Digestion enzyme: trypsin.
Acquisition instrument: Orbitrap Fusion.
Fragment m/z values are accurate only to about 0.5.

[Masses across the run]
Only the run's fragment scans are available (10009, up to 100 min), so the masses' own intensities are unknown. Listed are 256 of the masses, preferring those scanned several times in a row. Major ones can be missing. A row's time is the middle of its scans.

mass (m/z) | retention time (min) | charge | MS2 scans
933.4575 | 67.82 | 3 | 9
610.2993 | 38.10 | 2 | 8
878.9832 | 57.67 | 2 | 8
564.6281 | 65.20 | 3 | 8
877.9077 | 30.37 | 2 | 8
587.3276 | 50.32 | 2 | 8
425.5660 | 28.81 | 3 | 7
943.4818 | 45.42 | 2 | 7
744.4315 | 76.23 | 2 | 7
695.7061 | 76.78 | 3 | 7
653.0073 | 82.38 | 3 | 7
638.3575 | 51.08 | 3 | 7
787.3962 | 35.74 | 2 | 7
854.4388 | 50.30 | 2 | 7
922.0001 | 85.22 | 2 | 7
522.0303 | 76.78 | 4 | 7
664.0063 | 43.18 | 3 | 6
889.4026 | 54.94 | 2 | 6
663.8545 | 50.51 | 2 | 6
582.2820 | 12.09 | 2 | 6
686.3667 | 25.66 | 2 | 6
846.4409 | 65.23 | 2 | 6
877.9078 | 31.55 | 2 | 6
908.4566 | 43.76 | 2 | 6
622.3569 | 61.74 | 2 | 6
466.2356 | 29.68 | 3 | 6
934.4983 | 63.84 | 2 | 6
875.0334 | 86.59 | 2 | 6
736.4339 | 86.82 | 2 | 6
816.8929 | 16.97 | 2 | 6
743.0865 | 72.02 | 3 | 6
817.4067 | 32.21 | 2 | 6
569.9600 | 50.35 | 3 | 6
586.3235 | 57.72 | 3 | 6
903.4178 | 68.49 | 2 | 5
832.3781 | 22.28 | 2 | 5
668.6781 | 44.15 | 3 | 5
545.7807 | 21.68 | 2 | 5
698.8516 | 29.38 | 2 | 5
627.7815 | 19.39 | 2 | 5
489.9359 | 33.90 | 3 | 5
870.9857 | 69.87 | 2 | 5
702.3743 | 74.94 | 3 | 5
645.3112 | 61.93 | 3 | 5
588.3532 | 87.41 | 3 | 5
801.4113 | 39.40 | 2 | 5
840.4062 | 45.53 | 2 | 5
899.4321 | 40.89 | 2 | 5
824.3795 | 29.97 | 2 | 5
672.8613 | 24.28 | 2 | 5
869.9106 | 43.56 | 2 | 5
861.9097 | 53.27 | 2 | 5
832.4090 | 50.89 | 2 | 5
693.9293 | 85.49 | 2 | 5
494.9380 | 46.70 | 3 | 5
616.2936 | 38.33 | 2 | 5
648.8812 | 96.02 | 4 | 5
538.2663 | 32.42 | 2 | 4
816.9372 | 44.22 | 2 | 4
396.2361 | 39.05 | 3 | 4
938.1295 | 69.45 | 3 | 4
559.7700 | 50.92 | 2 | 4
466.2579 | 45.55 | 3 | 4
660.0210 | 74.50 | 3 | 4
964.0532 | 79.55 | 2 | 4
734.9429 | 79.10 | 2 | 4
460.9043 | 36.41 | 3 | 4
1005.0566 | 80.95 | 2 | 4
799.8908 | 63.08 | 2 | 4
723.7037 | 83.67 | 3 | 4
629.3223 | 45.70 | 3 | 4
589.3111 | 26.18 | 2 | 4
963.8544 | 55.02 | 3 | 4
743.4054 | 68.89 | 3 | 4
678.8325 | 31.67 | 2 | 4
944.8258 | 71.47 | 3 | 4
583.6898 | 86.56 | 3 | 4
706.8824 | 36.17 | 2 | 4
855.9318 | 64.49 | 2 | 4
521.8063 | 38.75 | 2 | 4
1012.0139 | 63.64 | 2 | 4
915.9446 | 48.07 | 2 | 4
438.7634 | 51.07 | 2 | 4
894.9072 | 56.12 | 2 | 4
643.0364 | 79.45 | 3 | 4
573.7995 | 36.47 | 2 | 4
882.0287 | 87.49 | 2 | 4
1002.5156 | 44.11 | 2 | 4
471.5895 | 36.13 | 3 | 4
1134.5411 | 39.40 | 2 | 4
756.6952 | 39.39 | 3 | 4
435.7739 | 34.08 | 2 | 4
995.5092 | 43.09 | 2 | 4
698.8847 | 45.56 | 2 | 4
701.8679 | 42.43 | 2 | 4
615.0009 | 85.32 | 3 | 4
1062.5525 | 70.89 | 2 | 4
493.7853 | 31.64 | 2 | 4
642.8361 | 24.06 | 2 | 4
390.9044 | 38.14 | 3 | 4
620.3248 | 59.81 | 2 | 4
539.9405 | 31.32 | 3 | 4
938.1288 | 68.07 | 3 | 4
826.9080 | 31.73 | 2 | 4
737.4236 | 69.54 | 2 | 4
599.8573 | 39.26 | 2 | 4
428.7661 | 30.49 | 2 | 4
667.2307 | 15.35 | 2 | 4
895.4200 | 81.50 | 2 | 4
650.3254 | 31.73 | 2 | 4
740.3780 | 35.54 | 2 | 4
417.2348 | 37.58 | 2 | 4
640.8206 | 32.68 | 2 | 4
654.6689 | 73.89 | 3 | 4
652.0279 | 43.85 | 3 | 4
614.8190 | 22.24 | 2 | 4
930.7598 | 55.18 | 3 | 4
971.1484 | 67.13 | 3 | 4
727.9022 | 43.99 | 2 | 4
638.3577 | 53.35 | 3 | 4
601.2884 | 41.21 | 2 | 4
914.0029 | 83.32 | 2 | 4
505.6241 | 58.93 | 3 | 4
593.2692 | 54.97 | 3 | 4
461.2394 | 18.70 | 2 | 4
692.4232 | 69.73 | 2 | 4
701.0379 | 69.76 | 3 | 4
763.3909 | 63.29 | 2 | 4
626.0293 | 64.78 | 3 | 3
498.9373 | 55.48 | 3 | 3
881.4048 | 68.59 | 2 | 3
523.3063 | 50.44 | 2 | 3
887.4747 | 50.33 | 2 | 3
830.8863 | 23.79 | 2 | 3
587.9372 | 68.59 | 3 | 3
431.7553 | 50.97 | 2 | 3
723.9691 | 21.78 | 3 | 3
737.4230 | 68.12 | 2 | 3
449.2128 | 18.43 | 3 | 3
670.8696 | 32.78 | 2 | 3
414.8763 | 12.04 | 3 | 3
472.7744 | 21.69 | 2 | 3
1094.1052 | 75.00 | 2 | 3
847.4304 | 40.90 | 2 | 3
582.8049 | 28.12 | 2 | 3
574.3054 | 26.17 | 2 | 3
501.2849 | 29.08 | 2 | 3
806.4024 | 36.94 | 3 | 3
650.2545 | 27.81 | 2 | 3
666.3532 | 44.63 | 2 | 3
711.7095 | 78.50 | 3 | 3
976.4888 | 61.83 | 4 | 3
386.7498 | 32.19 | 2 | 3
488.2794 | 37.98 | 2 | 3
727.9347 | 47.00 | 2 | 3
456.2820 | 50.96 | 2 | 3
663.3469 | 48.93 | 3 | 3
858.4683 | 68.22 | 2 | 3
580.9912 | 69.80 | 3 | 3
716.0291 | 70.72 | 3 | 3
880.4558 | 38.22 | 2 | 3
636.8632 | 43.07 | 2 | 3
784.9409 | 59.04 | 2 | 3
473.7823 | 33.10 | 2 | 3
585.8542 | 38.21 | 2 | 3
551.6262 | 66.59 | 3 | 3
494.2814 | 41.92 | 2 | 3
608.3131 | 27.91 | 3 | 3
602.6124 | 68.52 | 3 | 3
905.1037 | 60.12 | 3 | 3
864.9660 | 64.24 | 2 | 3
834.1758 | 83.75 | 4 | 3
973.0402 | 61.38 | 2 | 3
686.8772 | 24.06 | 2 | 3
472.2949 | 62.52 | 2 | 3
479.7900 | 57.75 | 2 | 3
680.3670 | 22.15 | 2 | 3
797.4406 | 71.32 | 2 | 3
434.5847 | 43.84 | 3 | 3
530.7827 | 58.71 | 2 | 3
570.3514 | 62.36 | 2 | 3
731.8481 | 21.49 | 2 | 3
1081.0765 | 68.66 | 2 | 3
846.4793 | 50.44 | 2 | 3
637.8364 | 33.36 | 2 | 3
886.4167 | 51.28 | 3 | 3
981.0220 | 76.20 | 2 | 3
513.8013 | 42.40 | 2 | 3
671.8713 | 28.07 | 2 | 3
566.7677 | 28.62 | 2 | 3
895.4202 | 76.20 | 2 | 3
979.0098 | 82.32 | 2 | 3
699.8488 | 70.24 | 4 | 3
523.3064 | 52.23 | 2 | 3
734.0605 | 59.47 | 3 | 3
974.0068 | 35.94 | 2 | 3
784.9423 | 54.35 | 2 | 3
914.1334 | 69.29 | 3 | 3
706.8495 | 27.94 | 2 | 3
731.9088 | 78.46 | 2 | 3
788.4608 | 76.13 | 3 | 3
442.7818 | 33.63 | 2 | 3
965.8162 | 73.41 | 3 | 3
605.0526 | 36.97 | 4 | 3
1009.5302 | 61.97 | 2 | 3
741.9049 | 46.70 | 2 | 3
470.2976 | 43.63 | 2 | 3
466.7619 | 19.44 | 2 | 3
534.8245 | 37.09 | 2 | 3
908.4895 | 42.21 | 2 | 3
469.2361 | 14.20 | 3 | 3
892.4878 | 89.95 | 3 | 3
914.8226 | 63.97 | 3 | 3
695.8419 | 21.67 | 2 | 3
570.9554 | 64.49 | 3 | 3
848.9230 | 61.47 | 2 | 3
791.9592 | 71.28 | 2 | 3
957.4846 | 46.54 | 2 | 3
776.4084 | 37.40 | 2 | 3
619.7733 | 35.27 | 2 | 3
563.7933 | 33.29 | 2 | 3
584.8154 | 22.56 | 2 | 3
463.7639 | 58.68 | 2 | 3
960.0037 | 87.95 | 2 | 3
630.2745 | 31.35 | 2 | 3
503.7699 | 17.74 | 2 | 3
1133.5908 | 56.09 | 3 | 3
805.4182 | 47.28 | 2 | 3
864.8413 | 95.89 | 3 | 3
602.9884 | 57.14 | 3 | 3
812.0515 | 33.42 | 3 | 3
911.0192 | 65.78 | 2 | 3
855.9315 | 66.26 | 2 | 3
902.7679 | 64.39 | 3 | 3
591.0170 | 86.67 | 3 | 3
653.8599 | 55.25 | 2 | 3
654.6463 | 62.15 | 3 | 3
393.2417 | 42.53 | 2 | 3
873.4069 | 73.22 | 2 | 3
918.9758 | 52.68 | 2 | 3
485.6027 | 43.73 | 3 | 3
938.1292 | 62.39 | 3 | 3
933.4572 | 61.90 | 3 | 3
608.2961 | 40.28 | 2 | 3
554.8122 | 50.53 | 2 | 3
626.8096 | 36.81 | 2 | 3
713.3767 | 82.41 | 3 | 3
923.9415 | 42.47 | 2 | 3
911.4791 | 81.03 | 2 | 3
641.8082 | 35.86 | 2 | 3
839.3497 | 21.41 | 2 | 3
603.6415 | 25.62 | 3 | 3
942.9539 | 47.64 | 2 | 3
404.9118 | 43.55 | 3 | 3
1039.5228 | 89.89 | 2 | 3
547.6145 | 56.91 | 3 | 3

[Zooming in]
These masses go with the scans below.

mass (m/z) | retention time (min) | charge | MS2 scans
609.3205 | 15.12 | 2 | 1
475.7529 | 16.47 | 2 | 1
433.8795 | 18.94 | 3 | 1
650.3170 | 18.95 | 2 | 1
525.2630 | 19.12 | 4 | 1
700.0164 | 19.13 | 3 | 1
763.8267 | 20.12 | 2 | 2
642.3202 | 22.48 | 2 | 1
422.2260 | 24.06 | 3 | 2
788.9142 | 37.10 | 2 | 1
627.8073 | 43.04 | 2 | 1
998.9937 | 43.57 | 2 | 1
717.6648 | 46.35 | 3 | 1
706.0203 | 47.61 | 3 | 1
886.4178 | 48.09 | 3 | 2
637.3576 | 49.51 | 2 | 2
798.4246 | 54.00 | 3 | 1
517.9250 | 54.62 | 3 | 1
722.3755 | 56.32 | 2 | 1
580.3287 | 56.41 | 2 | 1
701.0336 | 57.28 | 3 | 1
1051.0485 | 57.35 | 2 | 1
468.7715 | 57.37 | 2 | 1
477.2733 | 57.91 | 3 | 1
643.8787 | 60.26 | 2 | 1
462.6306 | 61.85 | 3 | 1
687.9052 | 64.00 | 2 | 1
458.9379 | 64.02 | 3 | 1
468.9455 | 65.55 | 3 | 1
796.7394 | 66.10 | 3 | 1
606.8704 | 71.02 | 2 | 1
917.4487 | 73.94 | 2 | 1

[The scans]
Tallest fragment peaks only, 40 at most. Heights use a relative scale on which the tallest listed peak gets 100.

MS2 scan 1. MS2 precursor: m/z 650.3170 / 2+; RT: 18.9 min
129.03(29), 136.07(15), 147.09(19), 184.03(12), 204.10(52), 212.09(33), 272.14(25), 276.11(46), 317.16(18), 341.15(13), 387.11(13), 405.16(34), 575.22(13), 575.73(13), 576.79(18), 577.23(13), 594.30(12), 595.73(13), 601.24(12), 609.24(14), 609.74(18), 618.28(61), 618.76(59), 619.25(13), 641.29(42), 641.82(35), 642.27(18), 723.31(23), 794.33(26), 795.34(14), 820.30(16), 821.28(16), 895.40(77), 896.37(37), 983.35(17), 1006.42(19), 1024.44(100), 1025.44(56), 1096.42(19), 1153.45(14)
Proposed sequence: M(+15.99)KETAENYLGK, 99%
Ions assigned: {"147.09": "y1", "204.10": "y2", "317.16": "y3", "594.30": "y5", "723.31": "y6", "794.33": "y7", "895.40": "y8", "1024.44": "y9", "576.79": "y10++", "276.11": "b2", "405.16": "b3", "577.23": "b5", "820.30": "b7", "983.35": "b8", "1096.42": "b9", "1153.45": "b10", "129.03": "y1-H2O", "1006.42": "y9-H2O", "387.11": "b3-H2O", "641.29": "prec-H2O++", "136.07": "Y immonium", "795.34": "y7 isotope", "896.37": "y8 isotope", "1025.44": "y9 isotope"}

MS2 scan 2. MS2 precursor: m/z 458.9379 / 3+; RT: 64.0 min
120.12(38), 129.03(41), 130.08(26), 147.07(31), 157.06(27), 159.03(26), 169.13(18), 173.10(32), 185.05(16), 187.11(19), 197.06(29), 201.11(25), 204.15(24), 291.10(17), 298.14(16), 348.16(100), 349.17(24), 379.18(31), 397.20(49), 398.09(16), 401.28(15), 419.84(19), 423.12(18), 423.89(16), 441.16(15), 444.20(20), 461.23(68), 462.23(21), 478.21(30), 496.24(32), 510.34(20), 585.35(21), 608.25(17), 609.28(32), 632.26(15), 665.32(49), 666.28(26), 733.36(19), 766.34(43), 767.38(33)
Proposed sequence: VPVTVLTGFLGSGK, 50%; VPVTVITGFLGSGK, 50%
Ions assigned, assuming the first: {"147.07": "y1", "204.15": "y2", "291.10": "y3", "348.16": "y4", "461.23": "y5", "608.25": "y6", "665.32": "y7", "766.34": "y8", "197.06": "b2", "397.20": "b4", "496.24": "b5", "609.28": "b6", "129.03": "y1-H2O", "187.11": "y2-NH3", "444.20": "y5-NH3", "379.18": "b4-H2O", "478.21": "b5-H2O", "169.13": "a2", "120.12": "F immonium", "398.09": "b4 isotope", "462.23": "y5 isotope", "666.28": "y7 isotope"}

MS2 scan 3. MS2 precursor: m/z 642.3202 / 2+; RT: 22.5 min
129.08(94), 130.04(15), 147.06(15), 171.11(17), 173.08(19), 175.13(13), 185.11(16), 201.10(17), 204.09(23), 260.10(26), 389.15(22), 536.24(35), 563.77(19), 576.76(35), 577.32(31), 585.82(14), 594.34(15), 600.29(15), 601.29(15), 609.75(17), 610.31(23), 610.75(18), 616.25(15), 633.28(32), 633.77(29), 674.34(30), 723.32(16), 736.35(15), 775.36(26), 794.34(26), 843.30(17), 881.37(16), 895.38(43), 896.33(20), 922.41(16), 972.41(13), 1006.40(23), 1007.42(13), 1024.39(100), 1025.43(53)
Against scan 1, the neutral mass is about 15.99 Da lighter. Shared peaks include scan 1's y1, y2, y5, y6, y7, y8, y9 and y10++. Moved by the same mass: scan 1's b2 to 260.10, b3 to 389.15.
Proposed sequence: MKETAENYLGK, 99%
Ions assigned: {"147.06": "y1", "204.09": "y2", "594.34": "y5", "723.32": "y6", "794.34": "y7", "895.38": "y8", "1024.39": "y9", "576.76": "y10++", "260.10": "b2", "389.15": "b3", "129.08": "y1-H2O", "1006.40": "y9-H2O", "633.28": "prec-H2O++", "896.33": "y8 isotope", "1025.43": "y9 isotope"}

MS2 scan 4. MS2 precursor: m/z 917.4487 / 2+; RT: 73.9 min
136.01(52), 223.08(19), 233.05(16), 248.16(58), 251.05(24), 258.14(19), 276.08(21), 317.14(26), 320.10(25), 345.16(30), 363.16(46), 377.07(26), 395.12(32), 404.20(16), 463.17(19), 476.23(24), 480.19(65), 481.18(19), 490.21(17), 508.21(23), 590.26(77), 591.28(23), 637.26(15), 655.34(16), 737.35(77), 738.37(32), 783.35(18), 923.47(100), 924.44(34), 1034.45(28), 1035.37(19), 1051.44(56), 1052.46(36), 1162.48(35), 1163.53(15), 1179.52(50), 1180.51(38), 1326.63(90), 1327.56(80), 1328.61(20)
Proposed sequence: YSSGIFQQWFNLDTK, 99%
Ions assigned: {"248.16": "y2", "363.16": "y3", "476.23": "y4", "590.26": "y5", "737.35": "y6", "923.47": "y7", "1051.44": "y8", "1179.52": "y9", "1326.63": "y10", "251.05": "b2", "395.12": "b4", "508.21": "b5", "655.34": "b6", "783.35": "b7", "345.16": "y3-H2O", "1034.45": "y8-NH3", "1162.48": "y9-NH3", "233.05": "b2-H2O", "320.10": "b3-H2O", "377.07": "b4-H2O", "490.21": "b5-H2O", "637.26": "b6-H2O", "223.08": "a2", "480.19": "a5", "591.28": "y5 isotope", "738.37": "y6 isotope", "924.44": "y7 isotope", "1035.37": "y8-NH3 isotope", "1052.46": "y8 isotope", "1163.53": "y9-NH3 isotope", "1180.51": "y9 isotope", "1327.56": "y10 isotope"}

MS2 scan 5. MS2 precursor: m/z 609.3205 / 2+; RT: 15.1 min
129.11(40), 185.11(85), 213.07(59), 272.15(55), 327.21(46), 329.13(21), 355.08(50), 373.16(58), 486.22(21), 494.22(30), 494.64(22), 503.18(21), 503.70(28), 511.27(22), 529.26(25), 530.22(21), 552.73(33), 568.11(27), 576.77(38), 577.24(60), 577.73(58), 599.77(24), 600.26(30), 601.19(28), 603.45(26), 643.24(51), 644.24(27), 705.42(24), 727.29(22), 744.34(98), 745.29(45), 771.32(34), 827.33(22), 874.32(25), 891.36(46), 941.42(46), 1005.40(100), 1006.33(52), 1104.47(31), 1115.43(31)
Proposed sequence: IVNM(+15.99)TNGVTPR, 99%
Ions assigned: {"272.15": "y2", "373.16": "y3", "529.26": "y5", "643.24": "y6", "744.34": "y7", "891.36": "y8", "1005.40": "y9", "503.70": "y9++", "1104.47": "y10", "552.73": "y10++", "213.07": "b2", "327.21": "b3", "511.27": "y5-H2O", "727.29": "y7-NH3", "874.32": "y8-NH3", "494.22": "y9-H2O++", "827.33": "b8-H2O", "185.11": "a2", "600.26": "prec-H2O++", "644.24": "y6 isotope", "745.29": "y7 isotope", "1006.33": "y9 isotope"}

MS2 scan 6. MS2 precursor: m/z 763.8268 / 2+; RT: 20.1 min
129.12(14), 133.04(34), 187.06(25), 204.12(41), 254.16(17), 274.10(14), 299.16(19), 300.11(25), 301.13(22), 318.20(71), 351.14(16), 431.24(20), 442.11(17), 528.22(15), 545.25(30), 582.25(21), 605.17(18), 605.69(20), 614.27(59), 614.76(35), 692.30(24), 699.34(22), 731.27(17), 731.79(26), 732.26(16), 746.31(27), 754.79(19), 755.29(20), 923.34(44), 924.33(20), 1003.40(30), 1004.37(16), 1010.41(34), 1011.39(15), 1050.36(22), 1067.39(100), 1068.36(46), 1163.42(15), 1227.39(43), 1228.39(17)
Proposed sequence: EGIC(+57.02)GSC(+57.02)AM(+15.99)NINGK, 99%
Ions assigned: {"204.12": "y2", "318.20": "y3", "431.24": "y4", "545.25": "y5", "692.30": "y6", "923.34": "y8", "1010.41": "y9", "1067.39": "y10", "1227.39": "y11", "614.27": "y11++", "699.34": "y13++", "187.06": "b2", "300.11": "b3", "129.12": "y1-H2O", "528.22": "y5-NH3", "1050.36": "y10-NH3", "442.11": "b4-H2O", "746.31": "y7-NH3 or b7-H2O", "754.79": "prec-H2O++", "924.33": "y8 isotope", "1011.39": "y9 isotope", "1068.36": "y10 isotope", "1228.39": "y11 isotope"}

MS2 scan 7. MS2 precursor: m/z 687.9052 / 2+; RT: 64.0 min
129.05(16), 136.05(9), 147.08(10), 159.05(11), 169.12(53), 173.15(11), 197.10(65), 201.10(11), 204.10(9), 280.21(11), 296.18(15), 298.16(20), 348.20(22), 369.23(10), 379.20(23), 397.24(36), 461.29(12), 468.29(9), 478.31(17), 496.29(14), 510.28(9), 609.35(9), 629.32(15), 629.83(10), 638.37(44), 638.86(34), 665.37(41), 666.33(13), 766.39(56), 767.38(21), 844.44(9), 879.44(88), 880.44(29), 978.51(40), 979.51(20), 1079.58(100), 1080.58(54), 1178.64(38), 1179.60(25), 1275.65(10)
Proposed sequence: VPVTVLTGFLGSGK, 50%; VPVTVITGFLGSGK, 50%
Ions assigned, assuming the first: {"147.08": "y1", "204.10": "y2", "348.20": "y4", "461.29": "y5", "665.37": "y7", "766.39": "y8", "879.44": "y9", "978.51": "y10", "1079.58": "y11", "1178.64": "y12", "1275.65": "y13", "638.37": "y13++", "197.10": "b2", "296.18": "b3", "397.24": "b4", "496.29": "b5", "609.35": "b6", "129.05": "y1-H2O", "629.32": "y13-H2O++", "379.20": "b4-H2O", "478.31": "b5-H2O", "169.12": "a2", "369.23": "a4", "468.29": "a5", "666.33": "y7 isotope", "880.44": "y9 isotope", "979.51": "y10 isotope", "1080.58": "y11 isotope", "1179.60": "y12 isotope"}

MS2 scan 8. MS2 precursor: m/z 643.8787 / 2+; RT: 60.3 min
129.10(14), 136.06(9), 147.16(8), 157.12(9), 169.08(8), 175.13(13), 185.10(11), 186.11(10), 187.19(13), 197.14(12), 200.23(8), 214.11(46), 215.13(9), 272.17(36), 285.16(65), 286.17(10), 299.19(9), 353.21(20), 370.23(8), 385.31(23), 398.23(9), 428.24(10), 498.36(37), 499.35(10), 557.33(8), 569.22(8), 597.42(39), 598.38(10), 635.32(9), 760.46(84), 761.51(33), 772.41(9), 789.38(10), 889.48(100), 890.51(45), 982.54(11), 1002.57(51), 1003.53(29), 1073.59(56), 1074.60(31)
Proposed sequence: VNALEYVLIPR, 99%
Ions assigned: {"175.13": "y1", "272.17": "y2", "385.31": "y3", "498.36": "y4", "597.42": "y5", "299.19": "y5++", "760.46": "y6", "889.48": "y7", "1002.57": "y8", "1073.59": "y9", "214.11": "b2", "285.16": "b3", "398.23": "b4", "789.38": "b7", "157.12": "y1-H2O", "197.14": "b2-NH3", "772.41": "b7-NH3", "370.23": "a4", "136.06": "Y immonium", "499.35": "y4 isotope", "598.38": "y5 isotope", "761.51": "y6 isotope", "890.51": "y7 isotope", "1003.53": "y8 isotope", "1074.60": "y9 isotope"}

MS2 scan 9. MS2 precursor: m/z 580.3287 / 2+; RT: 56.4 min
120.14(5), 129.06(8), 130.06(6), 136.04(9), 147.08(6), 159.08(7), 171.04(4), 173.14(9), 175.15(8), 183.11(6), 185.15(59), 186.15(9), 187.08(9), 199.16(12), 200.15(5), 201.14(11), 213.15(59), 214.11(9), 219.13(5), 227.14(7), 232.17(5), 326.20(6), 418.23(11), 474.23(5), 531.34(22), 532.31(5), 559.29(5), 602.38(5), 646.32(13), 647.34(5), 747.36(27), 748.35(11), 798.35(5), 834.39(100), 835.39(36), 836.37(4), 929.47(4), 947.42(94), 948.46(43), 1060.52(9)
Proposed sequence: VLISTDLWGR, 98%
Ions assigned: {"175.15": "y1", "232.17": "y2", "418.23": "y3", "531.34": "y4", "646.32": "y5", "747.36": "y6", "834.39": "y7", "947.42": "y8", "474.23": "y8++", "1060.52": "y9", "213.15": "b2", "326.20": "b3", "929.47": "y8-H2O", "185.15": "a2", "159.08": "W immonium", "532.31": "y4 isotope", "647.34": "y5 isotope", "748.35": "y6 isotope", "835.39": "y7 isotope", "948.46": "y8 isotope"}

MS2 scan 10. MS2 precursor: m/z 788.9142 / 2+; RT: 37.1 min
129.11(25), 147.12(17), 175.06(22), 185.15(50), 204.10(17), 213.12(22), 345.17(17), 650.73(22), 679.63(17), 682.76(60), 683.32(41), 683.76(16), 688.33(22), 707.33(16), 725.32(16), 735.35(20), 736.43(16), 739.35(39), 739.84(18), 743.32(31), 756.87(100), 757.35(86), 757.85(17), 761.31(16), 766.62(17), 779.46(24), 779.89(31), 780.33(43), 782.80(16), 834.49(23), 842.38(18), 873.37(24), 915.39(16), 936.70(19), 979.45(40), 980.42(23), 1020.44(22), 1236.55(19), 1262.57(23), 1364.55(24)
Proposed sequence: VIGASGIHVGTM(+15.99)SFGK, 99%
Ions assigned: {"147.12": "y1", "204.10": "y2", "743.32": "y7", "842.38": "y8", "979.45": "y9", "1236.55": "y12", "1364.55": "y14", "682.76": "y14++", "739.35": "y15++", "213.12": "b2", "735.35": "b8", "834.49": "b9", "129.11": "y1-H2O", "725.32": "y7-H2O", "873.37": "b10-H2O", "185.15": "a2", "780.33": "prec-H2O++", "980.42": "y9 isotope"}

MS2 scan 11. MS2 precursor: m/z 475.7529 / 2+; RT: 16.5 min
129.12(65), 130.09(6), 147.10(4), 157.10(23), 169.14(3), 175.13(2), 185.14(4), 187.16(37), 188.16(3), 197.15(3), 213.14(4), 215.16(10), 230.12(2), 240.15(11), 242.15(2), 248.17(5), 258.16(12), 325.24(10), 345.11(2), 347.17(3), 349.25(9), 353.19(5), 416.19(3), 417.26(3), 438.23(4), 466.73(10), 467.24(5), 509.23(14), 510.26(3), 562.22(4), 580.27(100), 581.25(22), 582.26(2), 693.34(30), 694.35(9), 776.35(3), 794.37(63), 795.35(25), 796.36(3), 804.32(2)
Proposed sequence: GVTIAC(+57.02)TTK, 99%
Ions assigned: {"147.10": "y1", "248.17": "y2", "349.25": "y3", "509.23": "y4", "580.27": "y5", "693.34": "y6", "347.17": "y6++", "794.37": "y7", "157.10": "b2", "258.16": "b3", "804.32": "b8", "562.22": "y5-H2O", "240.15": "b3-H2O", "353.19": "b4-H2O", "129.12": "a2", "466.73": "prec-H2O++", "510.26": "y4 isotope", "581.25": "y5 isotope", "694.35": "y6 isotope", "795.35": "y7 isotope"}

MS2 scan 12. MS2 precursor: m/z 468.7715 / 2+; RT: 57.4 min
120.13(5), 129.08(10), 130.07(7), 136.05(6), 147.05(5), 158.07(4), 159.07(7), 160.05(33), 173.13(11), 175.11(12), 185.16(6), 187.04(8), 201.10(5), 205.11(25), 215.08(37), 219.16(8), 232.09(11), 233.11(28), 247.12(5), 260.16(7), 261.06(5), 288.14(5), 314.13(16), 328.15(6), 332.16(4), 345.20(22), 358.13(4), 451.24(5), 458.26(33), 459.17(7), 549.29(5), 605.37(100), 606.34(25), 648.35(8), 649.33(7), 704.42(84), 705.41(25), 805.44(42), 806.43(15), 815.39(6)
Proposed sequence: MTVFLLGR, 99%
Ions assigned: {"175.11": "y1", "232.09": "y2", "345.20": "y3", "458.26": "y4", "605.37": "y5", "704.42": "y6", "805.44": "y7", "233.11": "b2", "332.16": "b3", "705.41": "b6", "158.07": "y1-NH3", "328.15": "y3-NH3", "215.08": "b2-H2O", "314.13": "b3-H2O", "205.11": "a2", "451.24": "a4", "120.13": "F immonium", "459.17": "y4 isotope", "606.34": "y5 isotope", "806.43": "y7 isotope"}

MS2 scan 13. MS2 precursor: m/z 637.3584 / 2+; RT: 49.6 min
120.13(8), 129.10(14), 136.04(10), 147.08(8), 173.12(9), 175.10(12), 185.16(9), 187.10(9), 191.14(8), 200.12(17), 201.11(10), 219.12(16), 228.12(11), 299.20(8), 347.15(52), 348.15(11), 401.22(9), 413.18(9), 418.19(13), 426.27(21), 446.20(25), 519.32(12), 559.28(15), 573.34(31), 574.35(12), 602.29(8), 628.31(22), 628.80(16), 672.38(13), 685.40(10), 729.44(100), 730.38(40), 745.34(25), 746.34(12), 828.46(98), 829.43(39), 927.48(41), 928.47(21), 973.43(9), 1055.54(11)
Proposed sequence: FAQVVGVFPGPR, 99%
Ions assigned: {"175.10": "y1", "426.27": "y4", "573.34": "y5", "672.38": "y6", "729.44": "y7", "828.46": "y8", "927.48": "y9", "1055.54": "y10", "219.12": "b2", "347.15": "b3", "446.20": "b4", "602.29": "b6", "191.14": "a2", "418.19": "a4", "628.31": "prec-H2O++", "574.35": "y5 isotope", "730.38": "y7 isotope", "829.43": "y8 isotope"}

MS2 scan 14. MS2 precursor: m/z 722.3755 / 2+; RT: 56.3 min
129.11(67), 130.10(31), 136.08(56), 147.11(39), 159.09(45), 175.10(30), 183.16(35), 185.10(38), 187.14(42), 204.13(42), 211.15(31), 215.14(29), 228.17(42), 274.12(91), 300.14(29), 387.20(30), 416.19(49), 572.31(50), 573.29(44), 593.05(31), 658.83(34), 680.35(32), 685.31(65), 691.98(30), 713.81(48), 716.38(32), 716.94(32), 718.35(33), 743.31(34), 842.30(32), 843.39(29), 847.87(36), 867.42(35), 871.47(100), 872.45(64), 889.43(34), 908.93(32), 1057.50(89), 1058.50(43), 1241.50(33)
Proposed sequence: SGELWWLRPDGK, 99%
Ions assigned: {"147.11": "y1", "204.13": "y2", "416.19": "y4", "572.31": "y5", "685.31": "y6", "871.47": "y7", "1057.50": "y8", "274.12": "b3", "387.20": "b4", "129.11": "y1-H2O", "159.09": "W immonium", "1058.50": "y8 isotope"}

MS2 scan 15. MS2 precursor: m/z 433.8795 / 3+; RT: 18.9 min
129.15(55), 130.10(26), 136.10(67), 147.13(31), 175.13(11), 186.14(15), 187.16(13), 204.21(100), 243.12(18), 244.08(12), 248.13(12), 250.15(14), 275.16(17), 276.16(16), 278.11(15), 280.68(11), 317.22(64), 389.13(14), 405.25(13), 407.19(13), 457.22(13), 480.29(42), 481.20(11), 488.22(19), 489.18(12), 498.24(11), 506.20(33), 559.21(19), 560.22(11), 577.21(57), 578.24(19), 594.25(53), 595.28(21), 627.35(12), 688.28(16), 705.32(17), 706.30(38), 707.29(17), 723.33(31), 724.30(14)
Same neutral mass as scan 1, at another charge and at about the same time. The peaks in common include that scan's b3, y1, y2, y3, y5 and y6.
Proposed sequence: M(+15.99)KETAENYLGK, 99%
Ions assigned: {"147.13": "y1", "204.21": "y2", "317.22": "y3", "480.29": "y4", "594.25": "y5", "723.33": "y6", "405.25": "b3", "506.20": "b4", "706.30": "b6", "129.15": "y1-H2O", "186.14": "y2-H2O", "705.32": "y6-H2O", "488.22": "b4-H2O", "559.21": "b5-H2O", "688.28": "b6-H2O", "248.13": "a2", "577.21": "b5 or b10++", "136.10": "Y immonium", "481.20": "y4 isotope", "595.28": "y5 isotope", "707.29": "b6 isotope", "724.30": "y6 isotope"}

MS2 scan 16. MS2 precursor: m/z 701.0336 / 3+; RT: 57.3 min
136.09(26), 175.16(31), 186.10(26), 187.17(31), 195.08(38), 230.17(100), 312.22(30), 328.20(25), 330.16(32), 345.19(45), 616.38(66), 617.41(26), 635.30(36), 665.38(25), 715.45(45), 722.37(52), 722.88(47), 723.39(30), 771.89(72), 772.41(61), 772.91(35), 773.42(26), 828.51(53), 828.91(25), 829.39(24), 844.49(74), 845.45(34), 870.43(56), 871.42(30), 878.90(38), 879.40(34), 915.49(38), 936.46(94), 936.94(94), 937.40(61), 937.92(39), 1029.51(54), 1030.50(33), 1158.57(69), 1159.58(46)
Proposed sequence: TQDTLVDAVENAEVAEIKR, 99%
Ions assigned: {"175.16": "y1", "616.38": "y5", "715.45": "y6", "844.49": "y7", "915.49": "y8", "1029.51": "y9", "1158.57": "y10", "722.37": "y13++", "771.89": "y14++", "828.51": "y15++", "878.90": "y16++", "936.46": "y17++", "230.17": "b2", "345.19": "b3", "328.20": "b3-NH3", "617.41": "y5 isotope", "845.45": "y7 isotope", "1030.50": "y9 isotope", "1159.58": "y10 isotope"}

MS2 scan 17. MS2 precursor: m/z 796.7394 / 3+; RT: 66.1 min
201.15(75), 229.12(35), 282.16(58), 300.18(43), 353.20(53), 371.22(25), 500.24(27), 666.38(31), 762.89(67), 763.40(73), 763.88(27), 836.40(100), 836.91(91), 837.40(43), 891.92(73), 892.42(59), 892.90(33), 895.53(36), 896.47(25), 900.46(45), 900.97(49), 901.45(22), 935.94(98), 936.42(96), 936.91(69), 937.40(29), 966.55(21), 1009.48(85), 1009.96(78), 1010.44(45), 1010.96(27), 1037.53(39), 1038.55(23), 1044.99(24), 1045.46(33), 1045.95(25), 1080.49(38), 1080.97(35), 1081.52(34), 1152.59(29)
Proposed sequence: EVAAFAQFGSDLDAATQHQLLR, 99%
Ions assigned: {"666.38": "y5", "895.53": "y7", "966.55": "y8", "1037.53": "y9", "1152.59": "y10", "762.89": "y14++", "836.40": "y15++", "900.46": "y16++", "935.94": "y17++", "1009.48": "y18++", "1045.46": "y19++", "1080.49": "y20++", "229.12": "b2", "300.18": "b3", "371.22": "b4", "282.16": "b3-H2O", "353.20": "b4-H2O", "500.24": "b5-H2O", "201.15": "a2", "896.47": "y7 isotope", "1038.55": "y9 isotope"}

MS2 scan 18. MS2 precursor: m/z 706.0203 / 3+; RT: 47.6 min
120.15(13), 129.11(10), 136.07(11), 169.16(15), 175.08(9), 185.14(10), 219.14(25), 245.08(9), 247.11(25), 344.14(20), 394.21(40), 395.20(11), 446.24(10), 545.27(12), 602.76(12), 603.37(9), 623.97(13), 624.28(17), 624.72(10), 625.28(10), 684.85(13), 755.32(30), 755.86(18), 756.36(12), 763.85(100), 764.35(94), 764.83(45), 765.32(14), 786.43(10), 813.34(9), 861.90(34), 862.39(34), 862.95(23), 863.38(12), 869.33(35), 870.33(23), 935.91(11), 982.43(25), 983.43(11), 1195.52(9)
Proposed sequence: FVM(+15.99)PVPSFNVINGGSHAGNR, 90%
Ions assigned: {"175.08": "y1", "755.32": "y8", "869.33": "y9", "982.43": "y10", "1195.52": "y12", "763.85": "y15++", "813.34": "y16++", "861.90": "y17++", "935.91": "y18++", "247.11": "b2", "394.21": "b3", "344.14": "b6++", "219.14": "a2", "395.20": "b3 isotope", "870.33": "y9 isotope", "983.43": "y10 isotope"}

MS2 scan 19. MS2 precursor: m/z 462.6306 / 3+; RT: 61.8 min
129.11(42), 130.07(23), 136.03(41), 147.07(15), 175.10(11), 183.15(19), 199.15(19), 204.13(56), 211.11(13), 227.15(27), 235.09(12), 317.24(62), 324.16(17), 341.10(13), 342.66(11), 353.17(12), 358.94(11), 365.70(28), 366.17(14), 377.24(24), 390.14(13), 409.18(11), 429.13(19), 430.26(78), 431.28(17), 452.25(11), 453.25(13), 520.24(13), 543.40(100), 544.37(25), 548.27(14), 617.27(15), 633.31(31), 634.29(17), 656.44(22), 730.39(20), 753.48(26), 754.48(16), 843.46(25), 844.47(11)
Proposed sequence: VK(+14.02)VYEPLLLLGK, 45%; VKVYE(+14.02)PLLLLGK, 40%
Ions assigned, assuming the first: {"147.07": "y1", "204.13": "y2", "317.24": "y3", "430.26": "y4", "543.40": "y5", "656.44": "y6", "753.48": "y7", "377.24": "y7++", "341.10": "b3", "633.31": "b5", "730.39": "b6", "365.70": "b6++", "843.46": "b7", "129.11": "y1-H2O", "324.16": "b3-NH3", "136.03": "Y immonium", "431.28": "y4 isotope", "544.37": "y5 isotope", "634.29": "b5 isotope", "754.48": "y7 isotope", "844.47": "b7 isotope"}

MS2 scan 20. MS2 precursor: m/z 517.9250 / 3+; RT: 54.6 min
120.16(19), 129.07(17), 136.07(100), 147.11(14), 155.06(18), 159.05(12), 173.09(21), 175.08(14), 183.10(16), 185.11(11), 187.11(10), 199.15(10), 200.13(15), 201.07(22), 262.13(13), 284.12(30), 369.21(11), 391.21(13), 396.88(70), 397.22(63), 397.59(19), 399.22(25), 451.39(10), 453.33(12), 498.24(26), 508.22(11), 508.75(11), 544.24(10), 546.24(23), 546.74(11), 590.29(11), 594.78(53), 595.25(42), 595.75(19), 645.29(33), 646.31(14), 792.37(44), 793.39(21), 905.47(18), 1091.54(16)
Proposed sequence: EAYPGEIFFVHSR, 99%
Ions assigned: {"175.08": "y1", "262.13": "y2", "399.22": "y3", "200.13": "y3++", "498.24": "y4", "645.29": "y5", "792.37": "y6", "396.88": "y6++", "905.47": "y7", "453.33": "y7++", "1091.54": "y9", "546.24": "y9++", "594.78": "y10++", "451.39": "y11+++", "201.07": "b2", "508.75": "y8-H2O++", "173.09": "a2", "120.16": "F immonium", "136.07": "Y immonium", "646.31": "y5 isotope", "793.39": "y6 isotope"}

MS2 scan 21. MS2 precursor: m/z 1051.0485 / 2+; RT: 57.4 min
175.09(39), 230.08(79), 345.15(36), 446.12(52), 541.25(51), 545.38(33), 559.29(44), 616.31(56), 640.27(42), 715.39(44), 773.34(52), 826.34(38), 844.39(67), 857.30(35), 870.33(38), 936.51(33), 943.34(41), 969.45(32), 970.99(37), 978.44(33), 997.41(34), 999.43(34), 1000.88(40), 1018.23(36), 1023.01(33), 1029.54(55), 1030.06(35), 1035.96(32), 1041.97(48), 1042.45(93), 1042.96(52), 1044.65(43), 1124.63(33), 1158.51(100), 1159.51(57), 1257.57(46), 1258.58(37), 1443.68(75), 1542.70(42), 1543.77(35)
Same neutral mass as scan 16, in a different charge state and at about the same time. The peaks in common include that scan's b2, b3, y1, y5, y6, y9, y10 and y17++.
Proposed sequence: TQDTLVDAVENAEVAEIKR, 99%
Ions assigned: {"175.09": "y1", "545.38": "y4", "616.31": "y5", "715.39": "y6", "1029.54": "y9", "1158.51": "y10", "1443.68": "y13", "1542.70": "y14", "936.51": "y17++", "230.08": "b2", "345.15": "b3", "446.12": "b4", "559.29": "b5", "773.34": "b7", "943.34": "b9", "541.25": "b5-H2O", "640.27": "b6-H2O", "826.34": "b8-H2O", "844.39": "y7 or b8", "1257.57": "y11 or b12", "1041.97": "prec-H2O++", "1159.51": "y10 isotope", "1543.77": "y14 isotope"}

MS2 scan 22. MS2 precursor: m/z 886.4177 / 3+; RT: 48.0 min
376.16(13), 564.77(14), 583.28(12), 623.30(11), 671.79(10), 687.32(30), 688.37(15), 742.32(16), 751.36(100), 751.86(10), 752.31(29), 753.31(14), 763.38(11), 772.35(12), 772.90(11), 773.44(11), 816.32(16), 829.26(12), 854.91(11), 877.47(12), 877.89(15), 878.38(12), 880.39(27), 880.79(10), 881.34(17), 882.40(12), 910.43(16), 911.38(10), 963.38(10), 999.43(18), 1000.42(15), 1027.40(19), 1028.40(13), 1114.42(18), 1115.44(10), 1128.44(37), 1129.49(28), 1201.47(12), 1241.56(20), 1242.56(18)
Proposed sequence: AYHEQLSVAEITN(+0.98)ATFEPASMMSK at M+1, 75%; AYHEQLSVAEITNATFEPASMMSK at M+2, 10%; AYHEQ(+0.98)LSVAEITNATFEPASMMSK at M+1, 5%
Ions assigned, assuming the first: {"583.28": "y5", "751.36": "y7", "376.16": "y7++", "880.39": "y8", "1027.40": "y9", "742.32": "b6", "999.43": "b9", "1241.56": "b11", "671.79": "b12++", "910.43": "b8-H2O", "564.77": "b10++ or y10++", "829.26": "b7 or y15++", "1128.44": "y10 or b10", "1028.40": "y9 isotope", "1242.56": "b11 isotope"}

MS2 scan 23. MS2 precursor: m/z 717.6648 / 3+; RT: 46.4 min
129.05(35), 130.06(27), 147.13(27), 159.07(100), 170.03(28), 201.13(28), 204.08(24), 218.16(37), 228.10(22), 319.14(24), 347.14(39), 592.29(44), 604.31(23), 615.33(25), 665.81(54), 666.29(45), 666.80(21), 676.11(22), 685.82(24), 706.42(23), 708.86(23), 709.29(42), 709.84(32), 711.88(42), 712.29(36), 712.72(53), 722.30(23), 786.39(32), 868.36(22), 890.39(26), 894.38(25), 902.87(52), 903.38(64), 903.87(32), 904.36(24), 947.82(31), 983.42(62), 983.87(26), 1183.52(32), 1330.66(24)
Proposed sequence: WC(+57.02)SC(+57.02)NIFSTQDHAAAAIAK, 90%
Ions assigned: {"147.13": "y1", "218.16": "y2", "615.33": "y7", "1183.52": "y12", "592.29": "y12++", "1330.66": "y13", "665.81": "y13++", "722.30": "y14++", "903.38": "y17++", "983.42": "y18++", "347.14": "b2", "129.05": "y1-H2O", "201.13": "y2-NH3", "319.14": "a2", "894.38": "y17-H2O++ or y17-NH3++", "711.88": "prec-H2O+++", "159.07": "W immonium"}

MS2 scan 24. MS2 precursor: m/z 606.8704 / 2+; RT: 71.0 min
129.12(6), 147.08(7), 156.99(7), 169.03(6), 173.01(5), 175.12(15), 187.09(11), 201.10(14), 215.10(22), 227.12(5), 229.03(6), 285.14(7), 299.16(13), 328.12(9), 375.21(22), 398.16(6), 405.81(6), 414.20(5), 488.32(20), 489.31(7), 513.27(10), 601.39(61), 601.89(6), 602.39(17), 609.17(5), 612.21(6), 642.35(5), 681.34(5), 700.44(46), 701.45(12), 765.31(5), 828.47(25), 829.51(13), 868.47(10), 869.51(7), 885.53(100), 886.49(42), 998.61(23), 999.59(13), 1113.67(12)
Proposed sequence: VDIGQVLISLR, 99%
Ions assigned: {"175.12": "y1", "375.21": "y3", "488.32": "y4", "601.39": "y5", "700.44": "y6", "828.47": "y7", "885.53": "y8", "998.61": "y9", "1113.67": "y10", "215.10": "b2", "328.12": "b3", "513.27": "b5", "612.21": "b6", "405.81": "y7-H2O++", "868.47": "y8-NH3", "187.09": "a2", "489.31": "y4 isotope", "701.45": "y6 isotope", "829.51": "y7 isotope", "869.51": "y8-NH3 isotope", "886.49": "y8 isotope", "999.59": "y9 isotope"}

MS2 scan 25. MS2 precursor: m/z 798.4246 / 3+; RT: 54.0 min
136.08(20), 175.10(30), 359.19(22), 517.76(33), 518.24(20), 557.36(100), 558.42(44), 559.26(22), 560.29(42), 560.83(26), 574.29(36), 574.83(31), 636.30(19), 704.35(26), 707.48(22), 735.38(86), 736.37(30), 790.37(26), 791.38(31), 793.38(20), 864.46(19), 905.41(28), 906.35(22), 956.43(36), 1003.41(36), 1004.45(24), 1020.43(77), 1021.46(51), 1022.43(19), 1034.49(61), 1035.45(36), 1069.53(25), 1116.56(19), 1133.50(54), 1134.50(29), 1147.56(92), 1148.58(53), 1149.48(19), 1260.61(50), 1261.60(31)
Proposed sequence: GITNLHVPSDIIIDNSM(+15.99)PTAIR, 99%
Ions assigned: {"175.10": "y1", "359.19": "y3", "557.36": "y5", "704.35": "y6", "791.38": "y7", "905.41": "y8", "1020.43": "y9", "1133.50": "y10", "636.30": "b6", "735.38": "b7", "1034.49": "b10", "517.76": "b10++", "1147.56": "b11", "574.29": "b11++", "1260.61": "b12", "1003.41": "y9-NH3", "1116.56": "y10-NH3", "707.48": "a7", "793.38": "b15-NH3++ or b15-H2O++", "558.42": "y5 isotope", "736.37": "b7 isotope", "1021.46": "y9 isotope", "1035.45": "b10 isotope", "1134.50": "y10 isotope", "1148.58": "b11 isotope", "1261.60": "b12 isotope"}

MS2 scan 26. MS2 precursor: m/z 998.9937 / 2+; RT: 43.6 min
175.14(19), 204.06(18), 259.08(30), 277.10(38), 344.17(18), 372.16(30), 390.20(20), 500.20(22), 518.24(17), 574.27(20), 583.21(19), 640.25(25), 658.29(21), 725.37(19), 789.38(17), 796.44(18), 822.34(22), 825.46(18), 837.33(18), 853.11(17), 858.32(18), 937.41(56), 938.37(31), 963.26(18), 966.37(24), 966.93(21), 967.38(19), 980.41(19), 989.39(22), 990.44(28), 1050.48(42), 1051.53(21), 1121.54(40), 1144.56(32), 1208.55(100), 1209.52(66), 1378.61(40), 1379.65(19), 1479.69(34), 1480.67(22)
Proposed sequence: EM(+15.99)IQTGISAIDTM(+15.99)NSVVR, 99%
Ions assigned: {"175.14": "y1", "574.27": "y5", "822.34": "y7", "937.41": "y8", "1050.48": "y9", "1121.54": "y10", "1208.55": "y11", "1378.61": "y13", "1479.69": "y14", "277.10": "b2", "390.20": "b3", "518.24": "b4", "789.38": "b7", "259.08": "b2-H2O", "372.16": "b3-H2O", "500.20": "b4-H2O", "658.29": "b6-H2O", "858.32": "b8-H2O", "938.37": "y8 isotope", "1051.53": "y9 isotope", "1209.52": "y11 isotope", "1379.65": "y13 isotope", "1480.67": "y14 isotope"}

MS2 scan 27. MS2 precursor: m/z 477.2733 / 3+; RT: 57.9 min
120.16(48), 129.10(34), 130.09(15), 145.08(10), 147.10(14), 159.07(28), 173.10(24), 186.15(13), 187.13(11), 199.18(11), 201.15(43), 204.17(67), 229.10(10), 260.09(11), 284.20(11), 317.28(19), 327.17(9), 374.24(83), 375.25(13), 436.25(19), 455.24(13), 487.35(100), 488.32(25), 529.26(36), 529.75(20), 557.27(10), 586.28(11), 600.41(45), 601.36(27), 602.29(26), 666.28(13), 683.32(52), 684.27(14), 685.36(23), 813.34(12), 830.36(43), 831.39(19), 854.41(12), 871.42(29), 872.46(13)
Proposed sequence: DIKPDNFLIGLGK, 99%
Ions assigned: {"147.10": "y1", "204.17": "y2", "317.28": "y3", "159.07": "y3++", "374.24": "y4", "487.35": "y5", "600.41": "y6", "229.10": "b2", "683.32": "b6", "830.36": "b7", "529.26": "b9++", "557.27": "b10++", "129.10": "y1-H2O", "186.15": "y2-H2O", "436.25": "b4-H2O", "666.28": "b6-NH3", "813.34": "b7-NH3", "201.15": "a2", "120.16": "F immonium", "375.25": "y4 isotope", "488.32": "y5 isotope", "684.27": "b6 isotope", "831.39": "b7 isotope"}

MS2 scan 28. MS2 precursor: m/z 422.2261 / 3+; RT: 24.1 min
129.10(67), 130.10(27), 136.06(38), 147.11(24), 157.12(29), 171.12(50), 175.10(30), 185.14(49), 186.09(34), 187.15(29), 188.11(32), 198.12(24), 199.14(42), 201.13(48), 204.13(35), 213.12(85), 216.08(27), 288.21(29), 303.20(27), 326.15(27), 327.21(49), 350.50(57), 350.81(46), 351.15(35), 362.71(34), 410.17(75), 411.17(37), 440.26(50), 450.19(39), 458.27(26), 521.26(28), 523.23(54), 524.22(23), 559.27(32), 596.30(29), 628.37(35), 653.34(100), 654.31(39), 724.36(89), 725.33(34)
Proposed sequence: QSPDIAGGVHVGK, 99%
Ions assigned: {"147.11": "y1", "204.13": "y2", "303.20": "y3", "440.26": "y4", "596.30": "y6", "653.34": "y7", "327.21": "y7++", "724.36": "y8", "362.71": "y8++", "350.81": "y11+++", "216.08": "b2", "157.12": "b3++", "129.10": "y1-H2O", "521.26": "y5-H2O", "198.12": "b2-H2O", "326.15": "b7-H2O++", "188.11": "a2", "654.31": "y7 isotope", "725.33": "y8 isotope"}

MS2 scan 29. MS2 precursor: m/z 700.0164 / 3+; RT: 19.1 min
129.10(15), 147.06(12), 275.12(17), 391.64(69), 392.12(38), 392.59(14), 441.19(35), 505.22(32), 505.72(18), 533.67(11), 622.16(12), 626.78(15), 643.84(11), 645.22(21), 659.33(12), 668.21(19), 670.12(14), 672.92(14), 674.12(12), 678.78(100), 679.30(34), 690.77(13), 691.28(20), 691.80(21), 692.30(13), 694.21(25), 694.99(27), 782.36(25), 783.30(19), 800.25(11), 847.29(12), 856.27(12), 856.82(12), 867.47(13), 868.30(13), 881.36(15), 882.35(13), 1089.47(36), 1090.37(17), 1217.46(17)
Proposed sequence: M(+15.99)RELVHVQGGQC(+57.02)GNQIGAK, 99%
Ions assigned: {"147.06": "y1", "275.12": "y3", "847.29": "y8", "1089.47": "y11", "1217.46": "y12", "645.22": "b5", "782.36": "b6", "391.64": "b6++", "881.36": "b7", "441.19": "b7++", "505.22": "b8++", "533.67": "b9++", "626.78": "b11++", "856.27": "b15++", "694.21": "prec-H2O+++", "1090.37": "y11 isotope"}

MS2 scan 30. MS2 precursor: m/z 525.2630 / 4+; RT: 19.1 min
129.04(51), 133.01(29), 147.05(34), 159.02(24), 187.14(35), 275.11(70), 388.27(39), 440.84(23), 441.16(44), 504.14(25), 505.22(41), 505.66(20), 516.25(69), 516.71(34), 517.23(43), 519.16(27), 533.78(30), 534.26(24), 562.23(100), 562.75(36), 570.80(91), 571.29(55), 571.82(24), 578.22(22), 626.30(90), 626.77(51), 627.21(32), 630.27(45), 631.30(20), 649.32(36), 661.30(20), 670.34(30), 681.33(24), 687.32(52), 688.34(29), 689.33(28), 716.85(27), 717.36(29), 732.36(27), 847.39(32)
Same neutral mass as scan 29, in a different charge state and at about the same time. Recurring here: scan 29's b7++, b8++, b9++, b11++, y1, y3 and y8.
Proposed sequence: M(+15.99)RELVHVQGGQC(+57.02)GNQIGAK, 99%
Ions assigned: {"147.05": "y1", "275.11": "y3", "388.27": "y4", "516.25": "y5", "630.27": "y6", "687.32": "y7", "847.39": "y8", "516.71": "y10++", "441.16": "b7++", "505.22": "b8++", "533.78": "b9++", "562.23": "b10++", "626.30": "b11++", "129.04": "y1-H2O", "670.34": "y7-NH3", "631.30": "y6 isotope", "688.34": "y7 isotope"}

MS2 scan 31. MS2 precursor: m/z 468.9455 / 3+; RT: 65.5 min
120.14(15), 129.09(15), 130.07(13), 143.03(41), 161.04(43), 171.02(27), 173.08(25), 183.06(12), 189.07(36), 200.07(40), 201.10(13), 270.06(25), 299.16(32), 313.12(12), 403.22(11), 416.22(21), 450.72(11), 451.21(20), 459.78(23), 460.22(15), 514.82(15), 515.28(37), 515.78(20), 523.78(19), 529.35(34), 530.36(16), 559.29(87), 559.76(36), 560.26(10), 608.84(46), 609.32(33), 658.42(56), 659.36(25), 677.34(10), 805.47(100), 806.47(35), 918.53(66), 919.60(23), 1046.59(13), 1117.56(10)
Proposed sequence: STVAQLFEILRK, 99%
Ions assigned: {"416.22": "y3", "529.35": "y4", "658.42": "y5", "805.47": "y6", "403.22": "y6++", "918.53": "y7", "459.78": "y7++", "1046.59": "y8", "523.78": "y8++", "1117.56": "y9", "559.29": "y9++", "608.84": "y10++", "189.07": "b2", "129.09": "y1-H2O", "450.72": "y7-H2O++", "514.82": "y8-H2O++", "171.02": "b2-H2O", "270.06": "b3-H2O", "161.04": "a2", "120.14": "F immonium", "806.47": "y6 isotope", "919.60": "y7 isotope"}

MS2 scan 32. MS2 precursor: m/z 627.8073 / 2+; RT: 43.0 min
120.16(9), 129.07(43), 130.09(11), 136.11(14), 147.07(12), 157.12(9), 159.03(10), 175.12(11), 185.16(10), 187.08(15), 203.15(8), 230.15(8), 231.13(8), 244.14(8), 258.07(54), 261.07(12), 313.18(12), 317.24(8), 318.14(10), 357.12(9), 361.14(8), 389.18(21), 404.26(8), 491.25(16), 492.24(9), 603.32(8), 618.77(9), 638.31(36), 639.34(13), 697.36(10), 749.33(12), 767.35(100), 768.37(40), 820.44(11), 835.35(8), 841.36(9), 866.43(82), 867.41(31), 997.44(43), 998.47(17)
Proposed sequence: AGEMVEFSSGLK, 99%
Ions assigned: {"147.07": "y1", "317.24": "y3", "404.26": "y4", "491.25": "y5", "638.31": "y6", "767.35": "y7", "866.43": "y8", "997.44": "y9", "129.07": "b2", "258.07": "b3", "389.18": "b4", "749.33": "y7-H2O", "230.15": "a3", "361.14": "a4", "618.77": "prec-H2O++", "120.16": "F immonium", "639.34": "y6 isotope", "768.37": "y7 isotope", "867.41": "y8 isotope", "998.47": "y9 isotope"}

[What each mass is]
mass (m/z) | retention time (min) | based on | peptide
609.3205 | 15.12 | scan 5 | IVNM(+15.99)TNGVTPR
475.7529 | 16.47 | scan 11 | GVTIAC(+57.02)TTK
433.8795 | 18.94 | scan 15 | M(+15.99)KETAENYLGK
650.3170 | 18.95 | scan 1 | M(+15.99)KETAENYLGK
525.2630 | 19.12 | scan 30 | M(+15.99)RELVHVQGGQC(+57.02)GNQIGAK
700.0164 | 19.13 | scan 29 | M(+15.99)RELVHVQGGQC(+57.02)GNQIGAK
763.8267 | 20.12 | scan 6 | EGIC(+57.02)GSC(+57.02)AM(+15.99)NINGK
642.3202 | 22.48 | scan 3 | MKETAENYLGK
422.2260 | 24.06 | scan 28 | QSPDIAGGVHVGK
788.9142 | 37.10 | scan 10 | VIGASGIHVGTM(+15.99)SFGK
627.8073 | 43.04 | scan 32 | AGEMVEFSSGLK
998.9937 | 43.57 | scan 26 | EM(+15.99)IQTGISAIDTM(+15.99)NSVVR
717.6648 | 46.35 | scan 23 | WC(+57.02)SC(+57.02)NIFSTQDHAAAAIAK
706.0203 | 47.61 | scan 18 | FVM(+15.99)PVPSFNVINGGSHAGNR
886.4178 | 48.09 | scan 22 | AYHEQLSVAEITN(+0.98)ATFEPASMMSK at M+1 (uncertain)
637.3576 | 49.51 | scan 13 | FAQVVGVFPGPR
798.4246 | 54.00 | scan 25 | GITNLHVPSDIIIDNSM(+15.99)PTAIR
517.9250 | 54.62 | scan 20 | EAYPGEIFFVHSR
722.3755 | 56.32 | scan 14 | SGELWWLRPDGK
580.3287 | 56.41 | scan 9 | VLISTDLWGR
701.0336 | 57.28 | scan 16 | TQDTLVDAVENAEVAEIKR
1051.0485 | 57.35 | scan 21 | TQDTLVDAVENAEVAEIKR
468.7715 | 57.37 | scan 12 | MTVFLLGR
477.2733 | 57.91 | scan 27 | DIKPDNFLIGLGK
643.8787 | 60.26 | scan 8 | VNALEYVLIPR
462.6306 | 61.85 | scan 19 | VK(+14.02)VYEPLLLLGK (site uncertain)
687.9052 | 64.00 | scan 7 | VPVTVLTGFLGSGK (I or L uncertain)
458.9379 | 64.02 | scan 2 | VPVTVLTGFLGSGK (I or L uncertain)
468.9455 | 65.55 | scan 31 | STVAQLFEILRK
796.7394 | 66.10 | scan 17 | EVAAFAQFGSDLDAATQHQLLR
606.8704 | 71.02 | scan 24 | VDIGQVLISLR
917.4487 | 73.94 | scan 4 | YSSGIFQQWFNLDTK